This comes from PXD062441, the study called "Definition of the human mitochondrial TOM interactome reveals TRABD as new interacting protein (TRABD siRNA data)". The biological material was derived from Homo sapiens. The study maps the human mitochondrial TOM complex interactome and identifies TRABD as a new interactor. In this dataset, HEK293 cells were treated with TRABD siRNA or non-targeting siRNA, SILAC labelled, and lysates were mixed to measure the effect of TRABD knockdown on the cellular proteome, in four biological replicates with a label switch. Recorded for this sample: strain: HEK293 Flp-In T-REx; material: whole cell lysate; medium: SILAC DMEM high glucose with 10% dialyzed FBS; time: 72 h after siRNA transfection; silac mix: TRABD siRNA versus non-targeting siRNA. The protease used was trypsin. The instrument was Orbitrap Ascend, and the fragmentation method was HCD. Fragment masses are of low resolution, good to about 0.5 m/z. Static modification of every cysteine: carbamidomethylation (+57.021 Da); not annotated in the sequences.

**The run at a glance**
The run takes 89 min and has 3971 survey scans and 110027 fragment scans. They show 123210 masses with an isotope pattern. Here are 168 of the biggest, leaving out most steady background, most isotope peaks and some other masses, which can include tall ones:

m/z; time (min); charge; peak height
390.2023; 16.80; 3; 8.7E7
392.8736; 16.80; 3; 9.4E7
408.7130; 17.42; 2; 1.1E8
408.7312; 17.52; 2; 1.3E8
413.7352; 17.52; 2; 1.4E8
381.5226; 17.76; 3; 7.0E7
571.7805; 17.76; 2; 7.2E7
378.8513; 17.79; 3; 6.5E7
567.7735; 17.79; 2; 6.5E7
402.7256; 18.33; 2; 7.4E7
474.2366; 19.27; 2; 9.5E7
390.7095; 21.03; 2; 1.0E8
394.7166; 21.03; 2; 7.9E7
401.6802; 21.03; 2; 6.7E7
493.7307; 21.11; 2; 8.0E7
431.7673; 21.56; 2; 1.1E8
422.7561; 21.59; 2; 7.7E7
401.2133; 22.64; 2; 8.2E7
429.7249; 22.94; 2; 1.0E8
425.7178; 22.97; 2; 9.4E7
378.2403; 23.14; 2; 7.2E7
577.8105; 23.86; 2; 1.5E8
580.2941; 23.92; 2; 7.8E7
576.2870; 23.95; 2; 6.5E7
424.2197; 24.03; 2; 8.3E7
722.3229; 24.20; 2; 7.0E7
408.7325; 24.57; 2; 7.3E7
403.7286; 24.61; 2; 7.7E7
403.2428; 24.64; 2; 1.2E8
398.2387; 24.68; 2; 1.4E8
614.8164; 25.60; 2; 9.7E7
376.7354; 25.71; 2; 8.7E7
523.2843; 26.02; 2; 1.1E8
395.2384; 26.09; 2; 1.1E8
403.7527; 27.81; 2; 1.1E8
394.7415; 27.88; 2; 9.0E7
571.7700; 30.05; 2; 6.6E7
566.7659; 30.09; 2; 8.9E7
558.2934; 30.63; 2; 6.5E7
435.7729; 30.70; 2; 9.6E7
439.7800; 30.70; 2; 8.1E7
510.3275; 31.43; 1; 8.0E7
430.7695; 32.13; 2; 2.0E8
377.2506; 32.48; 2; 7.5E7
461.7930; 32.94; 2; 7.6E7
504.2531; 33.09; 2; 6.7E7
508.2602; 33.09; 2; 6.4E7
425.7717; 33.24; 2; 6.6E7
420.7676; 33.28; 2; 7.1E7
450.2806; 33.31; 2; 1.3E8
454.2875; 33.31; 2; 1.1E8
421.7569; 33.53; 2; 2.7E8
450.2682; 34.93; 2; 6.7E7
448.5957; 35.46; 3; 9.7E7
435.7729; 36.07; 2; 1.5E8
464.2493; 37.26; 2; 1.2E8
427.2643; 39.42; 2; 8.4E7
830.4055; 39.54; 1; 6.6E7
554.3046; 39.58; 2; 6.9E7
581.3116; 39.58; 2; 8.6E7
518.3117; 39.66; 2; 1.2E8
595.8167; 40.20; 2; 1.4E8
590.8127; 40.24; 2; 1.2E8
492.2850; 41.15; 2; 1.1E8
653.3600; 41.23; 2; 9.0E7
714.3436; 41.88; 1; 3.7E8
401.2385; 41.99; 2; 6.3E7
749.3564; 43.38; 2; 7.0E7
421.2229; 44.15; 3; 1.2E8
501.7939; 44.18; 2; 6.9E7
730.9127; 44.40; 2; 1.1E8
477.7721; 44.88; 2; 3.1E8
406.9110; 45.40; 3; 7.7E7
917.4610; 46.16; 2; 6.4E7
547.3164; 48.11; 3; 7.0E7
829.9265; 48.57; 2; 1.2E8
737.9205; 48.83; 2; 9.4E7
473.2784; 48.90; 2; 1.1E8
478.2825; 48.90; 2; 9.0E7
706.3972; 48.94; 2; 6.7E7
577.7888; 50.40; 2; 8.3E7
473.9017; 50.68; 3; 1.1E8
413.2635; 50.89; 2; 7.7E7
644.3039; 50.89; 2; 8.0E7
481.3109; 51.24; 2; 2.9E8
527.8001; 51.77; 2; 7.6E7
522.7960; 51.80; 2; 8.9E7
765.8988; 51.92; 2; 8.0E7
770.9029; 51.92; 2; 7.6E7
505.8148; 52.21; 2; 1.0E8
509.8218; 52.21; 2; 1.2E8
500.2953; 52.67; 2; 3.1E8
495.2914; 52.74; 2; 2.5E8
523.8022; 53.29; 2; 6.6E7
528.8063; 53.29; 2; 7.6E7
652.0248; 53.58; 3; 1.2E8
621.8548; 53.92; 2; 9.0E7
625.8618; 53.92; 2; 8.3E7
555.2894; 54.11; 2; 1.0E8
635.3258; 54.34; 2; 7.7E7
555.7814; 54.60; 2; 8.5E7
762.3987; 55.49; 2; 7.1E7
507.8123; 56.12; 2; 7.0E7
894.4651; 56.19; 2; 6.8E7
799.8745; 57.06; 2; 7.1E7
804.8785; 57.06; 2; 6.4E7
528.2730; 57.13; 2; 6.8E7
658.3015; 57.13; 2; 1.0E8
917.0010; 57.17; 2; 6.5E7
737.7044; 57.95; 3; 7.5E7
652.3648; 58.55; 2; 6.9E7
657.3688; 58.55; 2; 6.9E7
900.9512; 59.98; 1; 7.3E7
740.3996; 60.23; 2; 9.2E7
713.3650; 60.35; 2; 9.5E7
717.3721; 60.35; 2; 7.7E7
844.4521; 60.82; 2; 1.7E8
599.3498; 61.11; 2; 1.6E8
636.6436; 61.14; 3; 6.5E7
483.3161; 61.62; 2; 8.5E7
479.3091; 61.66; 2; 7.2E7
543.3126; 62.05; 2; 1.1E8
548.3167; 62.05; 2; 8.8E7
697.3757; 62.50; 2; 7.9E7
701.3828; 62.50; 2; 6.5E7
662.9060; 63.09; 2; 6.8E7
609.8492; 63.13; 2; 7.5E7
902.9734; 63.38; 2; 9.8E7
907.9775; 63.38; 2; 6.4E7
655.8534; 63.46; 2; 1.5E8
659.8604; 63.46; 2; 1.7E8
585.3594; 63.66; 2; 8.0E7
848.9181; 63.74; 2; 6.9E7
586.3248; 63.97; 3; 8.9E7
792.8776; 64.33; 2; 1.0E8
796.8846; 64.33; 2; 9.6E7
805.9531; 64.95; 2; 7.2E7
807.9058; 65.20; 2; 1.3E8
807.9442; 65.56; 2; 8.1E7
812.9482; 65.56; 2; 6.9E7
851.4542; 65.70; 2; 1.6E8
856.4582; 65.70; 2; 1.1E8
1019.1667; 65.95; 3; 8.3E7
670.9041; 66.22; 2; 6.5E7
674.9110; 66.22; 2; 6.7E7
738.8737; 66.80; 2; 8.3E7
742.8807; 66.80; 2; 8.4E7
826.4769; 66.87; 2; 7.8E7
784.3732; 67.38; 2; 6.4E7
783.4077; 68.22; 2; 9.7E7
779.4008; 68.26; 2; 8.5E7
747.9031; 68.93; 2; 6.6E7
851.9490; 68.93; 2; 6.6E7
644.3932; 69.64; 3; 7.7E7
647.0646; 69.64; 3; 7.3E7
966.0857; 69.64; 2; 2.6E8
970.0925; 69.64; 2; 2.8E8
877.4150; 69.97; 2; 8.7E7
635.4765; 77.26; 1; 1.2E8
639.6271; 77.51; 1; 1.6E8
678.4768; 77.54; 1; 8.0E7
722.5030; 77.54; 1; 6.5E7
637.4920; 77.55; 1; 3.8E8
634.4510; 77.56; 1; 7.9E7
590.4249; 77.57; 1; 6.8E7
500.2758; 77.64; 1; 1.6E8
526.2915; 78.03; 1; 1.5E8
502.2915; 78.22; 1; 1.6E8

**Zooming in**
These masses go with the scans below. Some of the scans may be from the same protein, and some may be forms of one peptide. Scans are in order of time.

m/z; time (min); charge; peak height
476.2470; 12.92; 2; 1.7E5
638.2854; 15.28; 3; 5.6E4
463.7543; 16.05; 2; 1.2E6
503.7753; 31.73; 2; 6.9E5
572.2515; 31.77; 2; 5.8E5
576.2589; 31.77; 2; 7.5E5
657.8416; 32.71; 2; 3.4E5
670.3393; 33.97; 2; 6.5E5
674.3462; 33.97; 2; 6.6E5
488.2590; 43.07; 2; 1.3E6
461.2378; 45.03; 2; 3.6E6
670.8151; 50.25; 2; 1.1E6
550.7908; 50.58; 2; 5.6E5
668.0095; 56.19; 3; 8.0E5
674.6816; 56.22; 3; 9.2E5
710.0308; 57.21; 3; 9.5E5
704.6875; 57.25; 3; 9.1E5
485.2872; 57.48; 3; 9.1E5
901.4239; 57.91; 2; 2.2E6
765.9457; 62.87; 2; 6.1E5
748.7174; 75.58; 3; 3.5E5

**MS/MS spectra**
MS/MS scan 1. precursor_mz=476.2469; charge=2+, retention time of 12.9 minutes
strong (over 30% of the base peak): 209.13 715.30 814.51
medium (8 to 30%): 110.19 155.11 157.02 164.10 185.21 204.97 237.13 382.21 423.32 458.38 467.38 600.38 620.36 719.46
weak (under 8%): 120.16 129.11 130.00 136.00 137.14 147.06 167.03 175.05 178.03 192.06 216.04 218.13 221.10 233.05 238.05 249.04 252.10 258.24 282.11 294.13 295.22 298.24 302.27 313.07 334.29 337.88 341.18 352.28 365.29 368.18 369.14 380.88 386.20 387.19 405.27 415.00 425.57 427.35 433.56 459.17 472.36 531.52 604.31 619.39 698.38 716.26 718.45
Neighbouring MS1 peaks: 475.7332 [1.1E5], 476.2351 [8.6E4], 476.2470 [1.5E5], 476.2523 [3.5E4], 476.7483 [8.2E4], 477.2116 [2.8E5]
What each peak is: 185.21 is y1 +R(+10.01), 313.07 is y2 +Q, 600.38 is y5 +SLS, 715.30 is y6 +D, 814.51 is y7 +V, 237.13 is b2 +HV, 352.28 is b3 +D, 295.22 is y2-H2O, 382.21 is y3-H2O, 698.38 is y6-NH3, 334.29 is b3-H2O, 209.13 is a2, 467.38 is precursor-H2O++, 716.26 is y6 13C
Proposed peptide: HVDSLSQR(+10.01)
ID confidence: 0.99
Close rivals: none

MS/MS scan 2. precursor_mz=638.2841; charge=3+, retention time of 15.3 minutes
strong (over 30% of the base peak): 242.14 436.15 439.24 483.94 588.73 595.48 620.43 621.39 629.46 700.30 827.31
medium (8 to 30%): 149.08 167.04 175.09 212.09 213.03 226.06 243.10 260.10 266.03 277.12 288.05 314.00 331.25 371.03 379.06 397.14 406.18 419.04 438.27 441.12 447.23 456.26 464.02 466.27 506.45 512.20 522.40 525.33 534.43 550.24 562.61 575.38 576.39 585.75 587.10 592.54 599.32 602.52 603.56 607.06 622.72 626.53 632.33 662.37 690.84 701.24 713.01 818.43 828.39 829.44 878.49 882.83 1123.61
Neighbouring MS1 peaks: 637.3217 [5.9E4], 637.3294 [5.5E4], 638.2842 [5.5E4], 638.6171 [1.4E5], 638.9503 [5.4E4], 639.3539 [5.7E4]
What each peak is: 1123.61 is y9, 562.61 is y9++, 662.37 is y11++ +AE, 713.01 is y12++ +T, 827.31 is y14++ +ND, 260.10 is b2 +MQ, 242.14 is b2-H2O, 632.33 is precursor-H2O+++
Proposed peptide: MQNDTAENETTEK(+8.01)EEK(+8.01)
ID confidence: 0.60
Close rivals: other, probability 0.40

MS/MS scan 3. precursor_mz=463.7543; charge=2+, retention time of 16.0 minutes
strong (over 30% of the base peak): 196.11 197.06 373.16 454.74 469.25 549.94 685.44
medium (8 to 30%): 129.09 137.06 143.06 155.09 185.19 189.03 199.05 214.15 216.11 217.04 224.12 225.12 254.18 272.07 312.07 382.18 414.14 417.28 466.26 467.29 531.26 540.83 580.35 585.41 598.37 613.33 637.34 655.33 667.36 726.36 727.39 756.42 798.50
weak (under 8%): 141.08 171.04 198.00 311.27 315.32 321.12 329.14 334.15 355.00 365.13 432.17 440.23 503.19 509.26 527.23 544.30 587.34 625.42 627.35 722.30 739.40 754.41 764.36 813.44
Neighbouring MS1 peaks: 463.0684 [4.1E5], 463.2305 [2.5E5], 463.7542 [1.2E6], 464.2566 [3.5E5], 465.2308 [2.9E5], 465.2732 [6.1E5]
What each peak is: 155.09 is y1 +K(+8.01), 254.18 is y2 +V, 382.18 is y3 +Q, 469.25 is y4 +S, 598.37 is y5 +E, 685.44 is y6 +S, 798.50 is y7 +L, 329.14 is b3 +QLS, 137.06 is y1-H2O, 365.13 is y3-NH3, 580.35 is y5-H2O, 667.36 is y6-H2O, 224.12 is b2-H2O, 311.27 is b3-H2O, 312.07 is b3-NH3, 440.23 is b4-H2O, 527.23 is b5-H2O, 655.33 is b6-H2O, 754.41 is b7-H2O, 214.15 is a2, 454.74 is precursor-H2O++
Proposed peptide: QLSESQVK(+8.01)
ID confidence: 0.99
Close rivals: none

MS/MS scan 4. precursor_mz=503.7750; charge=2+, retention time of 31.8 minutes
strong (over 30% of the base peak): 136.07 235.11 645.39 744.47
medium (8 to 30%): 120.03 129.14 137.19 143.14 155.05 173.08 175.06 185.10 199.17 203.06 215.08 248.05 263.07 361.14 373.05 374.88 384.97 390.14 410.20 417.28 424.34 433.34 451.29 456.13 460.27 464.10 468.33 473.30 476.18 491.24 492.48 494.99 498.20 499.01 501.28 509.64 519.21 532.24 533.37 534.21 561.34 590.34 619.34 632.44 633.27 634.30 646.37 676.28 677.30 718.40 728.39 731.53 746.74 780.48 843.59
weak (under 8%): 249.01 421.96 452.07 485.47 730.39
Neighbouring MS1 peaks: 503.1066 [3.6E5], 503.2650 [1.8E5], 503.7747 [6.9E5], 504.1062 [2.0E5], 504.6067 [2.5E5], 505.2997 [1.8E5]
What each peak is: 155.05 is y1 +K(+8.01), 460.27 is y4 +SFA, 645.39 is y6 +GQ, 744.47 is y7 +V, 843.59 is y8 +V, 263.07 is b2 +YV, 634.30 is b6, 235.11 is a2, 373.05 is y3 or y7++, 494.99 is precursor-H2O++, 120.03 is imm(F), 646.37 is y6 13C
Proposed peptide: YVVGQSFAK(+8.01)
ID confidence: 0.99
Close rivals: none

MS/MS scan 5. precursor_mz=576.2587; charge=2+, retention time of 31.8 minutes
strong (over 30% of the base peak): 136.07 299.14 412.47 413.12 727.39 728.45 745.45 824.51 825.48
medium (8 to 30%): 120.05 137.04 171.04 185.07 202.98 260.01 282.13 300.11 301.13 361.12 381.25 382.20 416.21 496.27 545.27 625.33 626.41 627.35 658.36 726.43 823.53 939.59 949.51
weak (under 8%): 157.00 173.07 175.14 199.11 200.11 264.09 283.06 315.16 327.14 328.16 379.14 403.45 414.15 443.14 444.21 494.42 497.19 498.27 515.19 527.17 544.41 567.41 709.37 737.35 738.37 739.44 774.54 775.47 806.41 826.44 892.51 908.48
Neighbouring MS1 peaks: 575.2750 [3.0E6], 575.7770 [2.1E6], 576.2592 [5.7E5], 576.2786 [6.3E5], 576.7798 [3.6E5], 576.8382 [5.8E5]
What each peak is: 315.16 is y2 +CK(+8.01), 416.21 is y3 +T, 545.27 is y4 +E, 658.36 is y5 +I, 745.45 is y6 +S, 892.51 is y7 +F, 949.51 is y8 +G, 202.98 is b2 +SD, 260.01 is b3 +G, 527.17 is y4-H2O, 185.07 is b2-H2O, 175.14 is a2, 379.14 is a4, 567.41 is precursor-H2O++, 120.05 is imm(F)
Proposed peptide: SDGFSIETCK(+8.01)
ID confidence: 0.99
Close rivals: none

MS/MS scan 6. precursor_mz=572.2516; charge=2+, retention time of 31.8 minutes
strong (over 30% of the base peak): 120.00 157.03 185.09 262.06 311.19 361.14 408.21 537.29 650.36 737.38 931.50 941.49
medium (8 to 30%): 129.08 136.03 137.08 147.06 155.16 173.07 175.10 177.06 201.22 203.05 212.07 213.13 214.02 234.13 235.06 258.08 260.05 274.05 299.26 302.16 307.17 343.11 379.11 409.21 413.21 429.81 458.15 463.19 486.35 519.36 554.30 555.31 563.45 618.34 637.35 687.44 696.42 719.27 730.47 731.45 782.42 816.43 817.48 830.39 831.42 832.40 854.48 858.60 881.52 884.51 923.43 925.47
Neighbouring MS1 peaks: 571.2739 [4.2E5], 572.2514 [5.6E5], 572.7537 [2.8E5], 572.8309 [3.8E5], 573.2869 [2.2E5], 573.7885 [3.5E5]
Relative to scan 5, this peptide measures about 8.01 Da lighter. The peaks in common include scan 5's b2 and b3. Moved by the same mass: scan 5's y2 to 307.17, y3 to 408.21, y4 to 537.29, y5 to 650.36, y6 to 737.38.
What each peak is: 147.06 is y1 +K, 307.17 is y2 +C, 408.21 is y3 +T, 537.29 is y4 +E, 650.36 is y5 +I, 737.38 is y6 +S, 884.51 is y7 +F, 941.49 is y8 +G, 203.05 is b2 +SD, 260.05 is b3 +G, 129.08 is y1-H2O, 923.43 is y8-H2O, 185.09 is b2-H2O, 175.10 is a2, 379.11 is a4, 563.45 is precursor-H2O++, 120.00 is imm(F), 409.21 is y3 13C
Proposed peptide: SDGFSIETCK
ID confidence: 0.99
Close rivals: none

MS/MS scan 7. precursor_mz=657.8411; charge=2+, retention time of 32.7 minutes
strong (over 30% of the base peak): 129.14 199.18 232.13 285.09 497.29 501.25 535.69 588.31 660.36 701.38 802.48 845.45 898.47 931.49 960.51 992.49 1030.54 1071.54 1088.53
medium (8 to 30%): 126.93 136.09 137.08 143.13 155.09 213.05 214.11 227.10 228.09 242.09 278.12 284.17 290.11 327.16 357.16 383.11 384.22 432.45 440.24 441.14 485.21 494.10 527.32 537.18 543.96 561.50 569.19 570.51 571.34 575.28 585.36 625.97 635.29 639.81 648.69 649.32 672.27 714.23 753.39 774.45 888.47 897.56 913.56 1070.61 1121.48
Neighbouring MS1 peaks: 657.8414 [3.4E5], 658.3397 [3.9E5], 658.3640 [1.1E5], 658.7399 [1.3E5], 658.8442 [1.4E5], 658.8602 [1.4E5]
What each peak is: 155.09 is y1 +K(+8.01), 284.17 is y2 +E, 383.11 is y3 +V, 497.29 is y4 +N, 660.36 is y5 +Y, 774.45 is y6 +N, 845.45 is y7 +A, 960.51 is y8 +D, 1088.53 is y9 +Q, 227.10 is b2 +LL, 199.18 is a2, 327.16 is a3, 136.09 is imm(Y)
Proposed peptide: LLQDANYNVEK(+8.01)
ID confidence: 0.99
Close rivals: none

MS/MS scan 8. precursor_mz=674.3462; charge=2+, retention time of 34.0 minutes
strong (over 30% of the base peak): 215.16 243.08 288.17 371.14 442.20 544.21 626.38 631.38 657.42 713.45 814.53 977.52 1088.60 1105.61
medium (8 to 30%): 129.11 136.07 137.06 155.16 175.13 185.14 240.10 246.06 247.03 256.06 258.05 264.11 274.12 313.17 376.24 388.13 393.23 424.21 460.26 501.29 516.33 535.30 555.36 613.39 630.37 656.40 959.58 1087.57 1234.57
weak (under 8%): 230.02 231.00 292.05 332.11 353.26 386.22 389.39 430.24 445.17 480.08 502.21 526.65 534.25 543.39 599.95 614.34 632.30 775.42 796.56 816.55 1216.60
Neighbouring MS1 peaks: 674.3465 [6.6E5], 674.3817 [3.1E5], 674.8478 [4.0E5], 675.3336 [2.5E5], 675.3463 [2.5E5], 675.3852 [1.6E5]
What each peak is: 155.16 is y1 +K(+8.01), 256.06 is y2 +T, 313.17 is y3 +G, 442.20 is y4 +E, 555.36 is y5 +I, 626.38 is y6 +A, 713.45 is y7 +S, 814.53 is y8 +T, 977.52 is y9 +Y, 1105.61 is y10 +Q, 1234.57 is y11 +E, 243.08 is b2 +LE, 371.14 is b3 +Q, 534.25 is b4 +Y, 424.21 is y4-H2O, 796.56 is y8-H2O, 959.58 is y9-H2O, 1087.57 is y10-H2O, 1216.60 is y11-H2O, 353.26 is b3-H2O, 516.33 is b4-H2O, 775.42 is b7-H2O, 215.16 is a2, 136.07 is imm(Y)
Proposed peptide: LEQYTSAIEGTK(+8.01)
ID confidence: 0.99
Close rivals: none

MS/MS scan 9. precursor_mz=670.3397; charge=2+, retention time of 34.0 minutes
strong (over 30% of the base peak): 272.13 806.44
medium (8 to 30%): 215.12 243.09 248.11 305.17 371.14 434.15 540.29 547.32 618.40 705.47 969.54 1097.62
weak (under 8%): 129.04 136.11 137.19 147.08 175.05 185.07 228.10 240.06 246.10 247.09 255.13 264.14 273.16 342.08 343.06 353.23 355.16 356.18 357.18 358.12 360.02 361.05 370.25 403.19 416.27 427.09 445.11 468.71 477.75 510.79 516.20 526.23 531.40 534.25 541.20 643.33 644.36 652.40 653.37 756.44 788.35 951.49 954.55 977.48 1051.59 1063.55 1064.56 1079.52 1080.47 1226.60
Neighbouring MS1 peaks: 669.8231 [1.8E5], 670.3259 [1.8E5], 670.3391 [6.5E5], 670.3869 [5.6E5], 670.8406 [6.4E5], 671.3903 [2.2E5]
Against scan 8, the neutral mass is about 8.01 Da lighter. The peaks in common include that scan's b2, b3 and b4. Moved by the same mass: that scan's y1 to 147.08, y2 to 248.11, y3 to 305.17, y4 to 434.15, y5 to 547.32.
What each peak is: 147.08 is y1 +K, 248.11 is y2 +T, 305.17 is y3 +G, 434.15 is y4 +E, 547.32 is y5 +I, 618.40 is y6 +A, 705.47 is y7 +S, 806.44 is y8 +T, 969.54 is y9 +Y, 1097.62 is y10 +Q, 1226.60 is y11 +E, 243.09 is b2 +LE, 371.14 is b3 +Q, 534.25 is b4 +Y, 129.04 is y1-H2O, 416.27 is y4-H2O, 788.35 is y8-H2O, 951.49 is y9-H2O, 1079.52 is y10-H2O, 1080.47 is y10-NH3, 540.29 is y10-H2O++, 516.20 is b4-H2O, 215.12 is a2, 343.06 is a3, 1064.56 is a10, 136.11 is imm(Y)
Proposed peptide: LEQYTSAIEGTK
ID confidence: 0.99
Close rivals: none

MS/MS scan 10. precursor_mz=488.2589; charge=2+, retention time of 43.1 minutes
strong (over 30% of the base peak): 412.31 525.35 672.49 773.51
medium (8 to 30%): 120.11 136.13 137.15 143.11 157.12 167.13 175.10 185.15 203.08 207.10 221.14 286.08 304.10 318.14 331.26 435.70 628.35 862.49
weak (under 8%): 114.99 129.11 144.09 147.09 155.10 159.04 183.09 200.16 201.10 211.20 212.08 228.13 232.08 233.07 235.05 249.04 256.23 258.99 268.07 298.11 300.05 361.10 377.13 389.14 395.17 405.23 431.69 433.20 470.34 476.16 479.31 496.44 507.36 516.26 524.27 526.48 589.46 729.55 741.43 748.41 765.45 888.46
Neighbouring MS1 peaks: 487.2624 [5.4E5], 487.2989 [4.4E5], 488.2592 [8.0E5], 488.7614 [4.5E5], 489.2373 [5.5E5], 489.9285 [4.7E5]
What each peak is: 185.15 is y1 +R(+10.01), 298.11 is y2 +L, 412.31 is y3 +N, 525.35 is y4 +I, 672.49 is y5 +F, 773.51 is y6 +T, 888.46 is y7 +D, 203.08 is b2 +SD, 304.10 is b3 +T, 167.13 is y1-H2O, 507.36 is y4-H2O, 286.08 is b3-H2O, 433.20 is b4-H2O, 175.10 is a2, 479.31 is precursor-H2O++, 120.11 is imm(F), 526.48 is y4 13C
Proposed peptide: SDTFINLR(+10.01)
ID confidence: 0.99
Close rivals: none

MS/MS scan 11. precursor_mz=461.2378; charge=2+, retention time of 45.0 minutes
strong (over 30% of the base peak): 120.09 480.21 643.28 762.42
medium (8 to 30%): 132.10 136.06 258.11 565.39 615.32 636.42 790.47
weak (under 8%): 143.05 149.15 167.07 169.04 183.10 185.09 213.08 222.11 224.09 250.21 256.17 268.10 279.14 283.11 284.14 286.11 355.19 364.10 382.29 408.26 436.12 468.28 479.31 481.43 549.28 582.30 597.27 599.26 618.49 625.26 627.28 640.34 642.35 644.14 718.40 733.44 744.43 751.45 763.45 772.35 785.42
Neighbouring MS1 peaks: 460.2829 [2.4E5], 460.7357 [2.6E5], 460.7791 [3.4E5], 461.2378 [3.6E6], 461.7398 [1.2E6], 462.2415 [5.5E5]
What each peak is: 132.10 is y1 +L, 279.14 is y2 +F, 268.10 is b2 +R(+10.01)T, 480.21 is b4 +PD, 643.28 is b5 +Y, 790.47 is b6 +F, 625.26 is b5-H2O, 615.32 is a5, 120.09 is imm(F), 136.06 is imm(Y), 644.14 is b5 13C
Proposed peptide: R(+10.01)TPDYFL
ID confidence: 0.98
Close rivals: none

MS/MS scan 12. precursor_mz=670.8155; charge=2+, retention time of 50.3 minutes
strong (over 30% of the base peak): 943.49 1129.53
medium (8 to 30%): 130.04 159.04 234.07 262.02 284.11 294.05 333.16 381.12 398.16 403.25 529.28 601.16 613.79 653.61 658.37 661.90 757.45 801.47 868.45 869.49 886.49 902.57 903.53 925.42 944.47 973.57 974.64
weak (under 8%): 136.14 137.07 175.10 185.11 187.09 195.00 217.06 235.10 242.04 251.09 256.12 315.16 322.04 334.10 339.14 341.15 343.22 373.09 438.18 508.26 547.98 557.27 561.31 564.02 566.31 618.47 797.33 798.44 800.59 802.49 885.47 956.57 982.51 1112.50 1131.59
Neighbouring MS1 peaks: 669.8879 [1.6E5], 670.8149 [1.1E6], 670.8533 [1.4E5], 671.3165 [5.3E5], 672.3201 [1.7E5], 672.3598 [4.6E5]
What each peak is: 185.11 is y1 +R(+10.01), 242.04 is y2 +G, 343.22 is y3 +T, 529.28 is y4 +W, 658.37 is y5 +E, 757.45 is y6 +V, 886.49 is y7 +E, 943.49 is y8 +G, 1129.53 is y9 +W, 613.79 is y10++ +P, 398.16 is b3 +NPW, 868.45 is y7-H2O, 869.49 is y7-NH3, 925.42 is y8-H2O, 1112.50 is y9-NH3, 195.00 is b2-NH3, 381.12 is b3-NH3, 438.18 is b4-NH3, 566.31 is b5-H2O, 661.90 is precursor-H2O++, 159.04 is imm(W), 944.47 is y8 13C
Proposed peptide: NPWGEVEWTGR(+10.01)
ID confidence: 0.99
Close rivals: none

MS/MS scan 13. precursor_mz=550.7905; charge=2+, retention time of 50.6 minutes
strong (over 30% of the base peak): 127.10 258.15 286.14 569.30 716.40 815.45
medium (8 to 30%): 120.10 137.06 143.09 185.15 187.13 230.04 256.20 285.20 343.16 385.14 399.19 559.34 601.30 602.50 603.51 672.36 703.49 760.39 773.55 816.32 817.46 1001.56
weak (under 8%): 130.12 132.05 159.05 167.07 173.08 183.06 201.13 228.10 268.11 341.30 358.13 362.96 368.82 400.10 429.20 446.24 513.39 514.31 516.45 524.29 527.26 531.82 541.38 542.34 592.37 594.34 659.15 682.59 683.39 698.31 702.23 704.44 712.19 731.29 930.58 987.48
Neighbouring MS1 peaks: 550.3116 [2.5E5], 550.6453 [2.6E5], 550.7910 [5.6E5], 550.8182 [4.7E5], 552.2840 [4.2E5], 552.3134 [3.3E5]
What each peak is: 185.15 is y1 +R(+10.01), 343.16 is y3 +GT, 569.30 is y5 +PE, 285.20 is y5++, 716.40 is y6 +F, 815.45 is y7 +V, 1001.56 is y8 +W, 385.14 is b3 +VWV, 167.07 is y1-H2O, 698.31 is y6-H2O, 399.19 is y7-H2O++, 514.31 is b4-H2O, 258.15 is a2, 286.14 is b2 or y2, 120.10 is imm(F), 159.05 is imm(W), 816.32 is y7 13C
Proposed peptide: VWVFPEGTR(+10.01)
ID confidence: 0.99
Close rivals: none

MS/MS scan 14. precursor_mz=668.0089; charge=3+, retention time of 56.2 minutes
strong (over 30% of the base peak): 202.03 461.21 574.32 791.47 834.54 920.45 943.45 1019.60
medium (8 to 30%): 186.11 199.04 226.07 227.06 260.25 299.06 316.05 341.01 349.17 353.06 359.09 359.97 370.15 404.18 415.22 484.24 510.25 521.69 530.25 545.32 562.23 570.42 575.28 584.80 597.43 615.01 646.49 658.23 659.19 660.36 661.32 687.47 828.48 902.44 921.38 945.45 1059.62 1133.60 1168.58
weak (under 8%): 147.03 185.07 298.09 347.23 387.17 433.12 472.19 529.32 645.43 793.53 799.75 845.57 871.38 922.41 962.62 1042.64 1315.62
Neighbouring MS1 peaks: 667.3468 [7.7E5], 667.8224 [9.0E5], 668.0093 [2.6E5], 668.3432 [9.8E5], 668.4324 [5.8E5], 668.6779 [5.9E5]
What each peak is: 347.23 is y3 +ATR, 404.18 is y4 +G, 461.21 is y5 +G, 574.32 is y6 +I, 687.47 is y7 +I, 834.54 is y8 +F, 962.62 is y9 +Q, 1059.62 is y10 +P, 530.25 is y10++, 484.24 is b4, 597.43 is b5 +I, 943.45 is b8 +CAD, 472.19 is b8++, 1168.58 is b10 +PQ, 584.80 is b10++, 1315.62 is b11 +F, 658.23 is b11++, 387.17 is y4-NH3, 1042.64 is y10-NH3, 828.48 is b7 or b15++, 575.28 is y6 13C
Proposed peptide: RPTEICADPQFIIGGATR
ID confidence: 0.99
Close rivals: none

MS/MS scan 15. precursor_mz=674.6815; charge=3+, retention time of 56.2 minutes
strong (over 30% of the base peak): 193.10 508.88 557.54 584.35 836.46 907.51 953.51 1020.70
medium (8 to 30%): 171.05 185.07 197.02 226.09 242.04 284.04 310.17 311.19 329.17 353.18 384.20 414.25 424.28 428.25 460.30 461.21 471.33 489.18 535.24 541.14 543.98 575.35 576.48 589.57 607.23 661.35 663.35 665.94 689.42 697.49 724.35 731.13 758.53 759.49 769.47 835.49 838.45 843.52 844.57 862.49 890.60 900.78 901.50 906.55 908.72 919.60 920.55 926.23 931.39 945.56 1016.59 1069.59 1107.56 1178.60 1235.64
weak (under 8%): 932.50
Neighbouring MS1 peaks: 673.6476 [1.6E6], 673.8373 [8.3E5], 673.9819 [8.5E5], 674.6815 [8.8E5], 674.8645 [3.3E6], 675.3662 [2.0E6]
What each peak is: 185.07 is y1 +R(+10.01), 414.25 is y4 +GAT, 471.33 is y5 +G, 584.35 is y6 +I, 697.49 is y7 +I, 844.57 is y8 +F, 1069.59 is y10 +PQ, 535.24 is y10++, 384.20 is b6++, 838.45 is b7 +A, 953.51 is b8 +D, 1178.60 is b10 +PQ, 663.35 is b11++ +F, 919.60 is b17++ or y17-H2O++
Proposed peptide: R(+10.01)PTEICADPQFIIGGATR(+10.01)
ID confidence: 0.99
Close rivals: none

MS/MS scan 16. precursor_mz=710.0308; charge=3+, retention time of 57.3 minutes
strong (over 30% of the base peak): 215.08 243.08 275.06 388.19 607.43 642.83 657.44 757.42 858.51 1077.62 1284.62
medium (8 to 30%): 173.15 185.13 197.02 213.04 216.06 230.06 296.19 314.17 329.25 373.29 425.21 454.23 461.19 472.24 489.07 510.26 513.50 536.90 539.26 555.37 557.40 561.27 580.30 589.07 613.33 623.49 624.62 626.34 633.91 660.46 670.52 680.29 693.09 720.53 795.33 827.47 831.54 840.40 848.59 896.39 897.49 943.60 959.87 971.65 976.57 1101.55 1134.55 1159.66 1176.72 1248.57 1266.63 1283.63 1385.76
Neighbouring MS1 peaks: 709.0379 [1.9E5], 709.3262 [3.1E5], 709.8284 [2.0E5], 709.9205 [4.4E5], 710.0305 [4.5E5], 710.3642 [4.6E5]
What each peak is: 454.23 is y3 +YK(+8.01)K(+8.01), 555.37 is y4 +T, 670.52 is y5 +D, 757.42 is y6 +S, 858.51 is y7 +T, 971.65 is y8 +L, 536.90 is y9++ +T, 1284.62 is y11 +PD, 642.83 is y11++, 1385.76 is y12 +T, 943.60 is y16++, 243.08 is b2 +LE, 1266.63 is y11-H2O, 633.91 is y11-H2O++, 827.47 is b7-NH3, 215.08 is a2
Proposed peptide: LEICNLTPDTLTSDTYK(+8.01)K(+8.01)
ID confidence: 0.99
Close rivals: none

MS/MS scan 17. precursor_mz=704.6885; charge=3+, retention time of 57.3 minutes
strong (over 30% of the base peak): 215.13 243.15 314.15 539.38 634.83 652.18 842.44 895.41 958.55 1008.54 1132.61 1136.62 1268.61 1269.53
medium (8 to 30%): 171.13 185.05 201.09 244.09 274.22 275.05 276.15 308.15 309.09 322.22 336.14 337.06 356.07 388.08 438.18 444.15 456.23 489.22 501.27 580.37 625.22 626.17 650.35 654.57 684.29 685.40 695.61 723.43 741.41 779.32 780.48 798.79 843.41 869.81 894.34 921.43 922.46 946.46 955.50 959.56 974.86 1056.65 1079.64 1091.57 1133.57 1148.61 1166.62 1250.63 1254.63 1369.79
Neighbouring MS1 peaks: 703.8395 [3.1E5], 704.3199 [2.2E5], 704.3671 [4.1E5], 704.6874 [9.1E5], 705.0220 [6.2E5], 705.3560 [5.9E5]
Compared with scan 16, the neutral mass is about 16.03 Da lighter. Shared peaks include scan 16's b2. Moved by the same mass: that scan's y3 to 438.18, y4 to 539.38, y6 to 741.41, y7 to 842.44, y8 to 955.50.
What each peak is: 438.18 is y3 +YKK, 539.38 is y4 +T, 741.41 is y6 +SD, 842.44 is y7 +T, 955.50 is y8 +L, 1268.61 is y11 +PDT, 634.83 is y11++, 1369.79 is y12 +T, 685.40 is y12++, 798.79 is y14++ +NL, 243.15 is b2 +LE, 723.43 is y6-H2O, 1250.63 is y11-H2O, 215.13 is a2, 1056.65 is y9 or b9, 843.41 is y7 13C, 1269.53 is y11 13C
Proposed peptide: LEICNLTPDTLTSDTYKK
ID confidence: 0.99
Close rivals: none

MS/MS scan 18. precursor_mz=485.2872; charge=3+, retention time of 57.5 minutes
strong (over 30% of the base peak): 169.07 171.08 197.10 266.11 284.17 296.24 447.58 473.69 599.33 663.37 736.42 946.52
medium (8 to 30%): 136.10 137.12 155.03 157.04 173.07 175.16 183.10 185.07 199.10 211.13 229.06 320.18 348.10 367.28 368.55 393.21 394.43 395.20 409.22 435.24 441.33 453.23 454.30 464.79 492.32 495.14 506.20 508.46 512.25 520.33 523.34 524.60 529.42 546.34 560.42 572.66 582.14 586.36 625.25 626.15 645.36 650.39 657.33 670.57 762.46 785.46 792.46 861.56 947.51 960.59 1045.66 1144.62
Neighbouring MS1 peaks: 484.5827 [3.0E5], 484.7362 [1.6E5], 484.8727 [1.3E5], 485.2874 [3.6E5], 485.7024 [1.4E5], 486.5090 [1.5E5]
What each peak is: 155.03 is y1 +K(+8.01), 284.17 is y2 +E, 512.25 is y4 +LD, 599.33 is y5 +S, 736.42 is y6 +H, 368.55 is y6++, 946.52 is y8 +PL, 473.69 is y8++, 1045.66 is y9 +V, 523.34 is y9++, 1144.62 is y10 +V, 447.58 is y12+++ +PV, 211.13 is b2 +LP, 409.22 is b4 +VV, 508.46 is b5 +V, 650.39 is b12++, 137.12 is y1-H2O, 183.10 is a2, 947.51 is y8 13C
Proposed peptide: LPVVVPLHSLDEK(+8.01)
ID confidence: 0.99
Close rivals: none

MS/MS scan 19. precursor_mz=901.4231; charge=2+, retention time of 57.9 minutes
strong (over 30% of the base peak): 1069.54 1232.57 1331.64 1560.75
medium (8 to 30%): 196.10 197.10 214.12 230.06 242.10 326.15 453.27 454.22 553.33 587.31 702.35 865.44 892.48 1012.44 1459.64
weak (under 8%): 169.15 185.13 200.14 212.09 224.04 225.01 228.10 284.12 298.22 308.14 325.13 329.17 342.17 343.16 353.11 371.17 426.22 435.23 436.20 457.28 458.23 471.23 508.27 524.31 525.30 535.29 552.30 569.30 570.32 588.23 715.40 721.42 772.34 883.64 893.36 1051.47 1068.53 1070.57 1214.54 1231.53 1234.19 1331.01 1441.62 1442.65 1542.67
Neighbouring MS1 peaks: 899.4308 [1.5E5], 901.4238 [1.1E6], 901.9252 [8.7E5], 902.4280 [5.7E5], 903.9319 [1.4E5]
What each peak is: 185.13 is y1 +R(+10.01), 298.22 is y2 +L, 458.23 is y3 +C, 587.31 is y4 +E, 702.35 is y5 +D, 865.44 is y6 +Y, 1012.44 is y7 +F, 1069.54 is y8 +G, 535.29 is y8++, 1232.57 is y9 +Y, 1331.64 is y10 +V, 1459.64 is y11 +Q, 1560.75 is y12 +T, 242.10 is b2 +QI, 343.16 is b3 +T, 471.23 is b4 +Q, 569.30 is y4-H2O, 1051.47 is y8-H2O, 1214.54 is y9-H2O, 1441.62 is y11-H2O, 1442.65 is y11-NH3, 721.42 is y11-H2O++, 1542.67 is y12-H2O, 224.04 is b2-H2O, 325.13 is b3-H2O, 326.15 is b3-NH3, 453.27 is b4-H2O, 552.30 is b5-H2O, 553.33 is b5-NH3, 715.40 is b6-H2O, 772.34 is b7-H2O, 214.12 is a2, 892.48 is precursor-H2O++, 588.23 is y4 13C, 1070.57 is y8 13C
Proposed peptide: QITQVYGFYDECLR(+10.01)
ID confidence: 0.99
Close rivals: none

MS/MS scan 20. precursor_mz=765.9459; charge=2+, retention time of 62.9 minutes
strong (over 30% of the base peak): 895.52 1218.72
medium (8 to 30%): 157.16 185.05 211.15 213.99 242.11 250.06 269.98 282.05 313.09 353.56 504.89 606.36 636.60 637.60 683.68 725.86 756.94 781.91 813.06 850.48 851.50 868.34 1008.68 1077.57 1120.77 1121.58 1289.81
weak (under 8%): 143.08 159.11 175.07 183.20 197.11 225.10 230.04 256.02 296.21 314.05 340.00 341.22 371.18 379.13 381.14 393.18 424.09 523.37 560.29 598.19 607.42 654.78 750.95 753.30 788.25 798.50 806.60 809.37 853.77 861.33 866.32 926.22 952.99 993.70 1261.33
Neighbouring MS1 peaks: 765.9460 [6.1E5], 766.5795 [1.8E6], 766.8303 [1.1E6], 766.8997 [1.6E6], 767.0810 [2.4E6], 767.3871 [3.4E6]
What each peak is: 185.05 is y1 +R(+10.01), 256.02 is y2 +A, 598.19 is y6, 798.50 is y8 +SL, 895.52 is y9 +P, 1008.68 is y10 +L, 504.89 is y10++, 1218.72 is y12 +PL, 1289.81 is y13 +A, 242.11 is b2 +QL, 313.09 is b3 +A, 523.37 is b5 +PL, 225.10 is b2-NH3, 296.21 is b3-NH3, 393.18 is b4-NH3, 213.99 is a2, 636.60 is b6 or y13-H2O++, 756.94 is precursor-H2O++
Proposed peptide: QLAPLLPSLAPSSAR(+10.01)
ID confidence: 0.99
Close rivals: none

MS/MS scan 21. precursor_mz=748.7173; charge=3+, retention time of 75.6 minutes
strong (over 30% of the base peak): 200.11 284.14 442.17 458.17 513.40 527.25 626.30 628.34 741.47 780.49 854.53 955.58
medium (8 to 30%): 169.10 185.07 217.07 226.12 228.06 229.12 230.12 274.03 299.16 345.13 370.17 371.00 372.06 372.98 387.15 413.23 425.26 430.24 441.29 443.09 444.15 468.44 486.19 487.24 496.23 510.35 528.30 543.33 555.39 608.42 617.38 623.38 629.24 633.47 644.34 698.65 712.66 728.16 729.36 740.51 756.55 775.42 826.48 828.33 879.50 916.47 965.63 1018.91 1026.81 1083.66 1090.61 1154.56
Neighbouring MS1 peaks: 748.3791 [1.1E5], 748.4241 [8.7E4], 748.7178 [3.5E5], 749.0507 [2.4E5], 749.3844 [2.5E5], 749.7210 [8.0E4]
What each peak is: 185.07 is y1 +R(+10.01), 284.14 is y2 +V, 200.11 is y3++ +D, 527.25 is y4 +Q, 628.34 is y5 +T, 741.47 is y6 +L, 854.53 is y7 +L, 955.58 is y8 +T, 1083.66 is y9 +Q, 1154.56 is y10 +A, 274.03 is b3 +TGD, 345.13 is b4 +A, 458.17 is b5 +I, 644.34 is b7 +SV, 775.42 is b8 +M, 496.23 is b10++ +SE, 1090.61 is b11 +V, 626.30 is b7-H2O, 430.24 is a5, 528.30 is y4 13C, 629.24 is y5 13C
Proposed peptide: TGDAISVMSEVAQTLLTQDVR(+10.01)
ID confidence: 0.99
Close rivals: none

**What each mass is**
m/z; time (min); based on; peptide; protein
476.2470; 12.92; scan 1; HVDSLSQR(+10.01); SEPTIN9
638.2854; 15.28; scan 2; MQNDTAENETTEK(+8.01)EEK(+8.01) (uncertain); CALD1, if the peptide is right
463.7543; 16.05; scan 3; QLSESQVK(+8.01); PPP2CA
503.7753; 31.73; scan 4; YVVGQSFAK(+8.01); CLPX
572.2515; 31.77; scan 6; SDGFSIETCK; CAPN2
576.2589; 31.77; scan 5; SDGFSIETCK(+8.01); CAPN2
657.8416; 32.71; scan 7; LLQDANYNVEK(+8.01); CLPX
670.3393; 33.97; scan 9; LEQYTSAIEGTK; CALD1
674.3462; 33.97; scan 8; LEQYTSAIEGTK(+8.01); CALD1
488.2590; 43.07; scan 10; SDTFINLR(+10.01); CAPN2
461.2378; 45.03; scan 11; R(+10.01)TPDYFL; PPP2CA (or a close relative)
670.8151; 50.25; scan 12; NPWGEVEWTGR(+10.01); CAPN2
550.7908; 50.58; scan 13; VWVFPEGTR(+10.01); AGPAT1
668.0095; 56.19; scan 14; RPTEICADPQFIIGGATR; CAPN2
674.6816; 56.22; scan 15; R(+10.01)PTEICADPQFIIGGATR(+10.01); CAPN2
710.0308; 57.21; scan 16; LEICNLTPDTLTSDTYK(+8.01)K(+8.01); CAPN2
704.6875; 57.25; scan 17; LEICNLTPDTLTSDTYKK; CAPN2
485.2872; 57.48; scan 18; LPVVVPLHSLDEK(+8.01); CLPX
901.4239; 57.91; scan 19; QITQVYGFYDECLR(+10.01); PPP2CA (or a close relative)
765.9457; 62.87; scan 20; QLAPLLPSLAPSSAR(+10.01); HNRNPDL
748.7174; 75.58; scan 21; TGDAISVMSEVAQTLLTQDVR(+10.01); AGPAT1

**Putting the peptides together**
- Scans 3, 11 and 19: 3 peptides of Serine/threonine-protein phosphatase 2A catalytic subunit alpha isoform (PPP2CA, P67775). These scans cover residues 22-29, 122-135 and 303-309 of its 309 residues. 2 of the peptides could also come from a close relative.
- Scans 4, 7 and 18: 3 peptides of ATP-dependent clpX-like chaperone, mitochondrial (CLPX, O76031). These scans cover residues 179-187, 339-349 and 500-512 of its 633 residues.
- Scans 5, 6, 10, 12, 14, 15, 16 and 17: 5 peptides of Calpain-2 catalytic subunit (CAPN2, P17655). These scans cover residues 77-94, 286-296, 338-355, 462-469 and 569-578 of its 700 residues.
- Scans 13 and 21: 2 peptides of 1-acyl-sn-glycerol-3-phosphate acyltransferase alpha (AGPAT1, Q99943). These scans cover residues 152-181 of its 283 residues.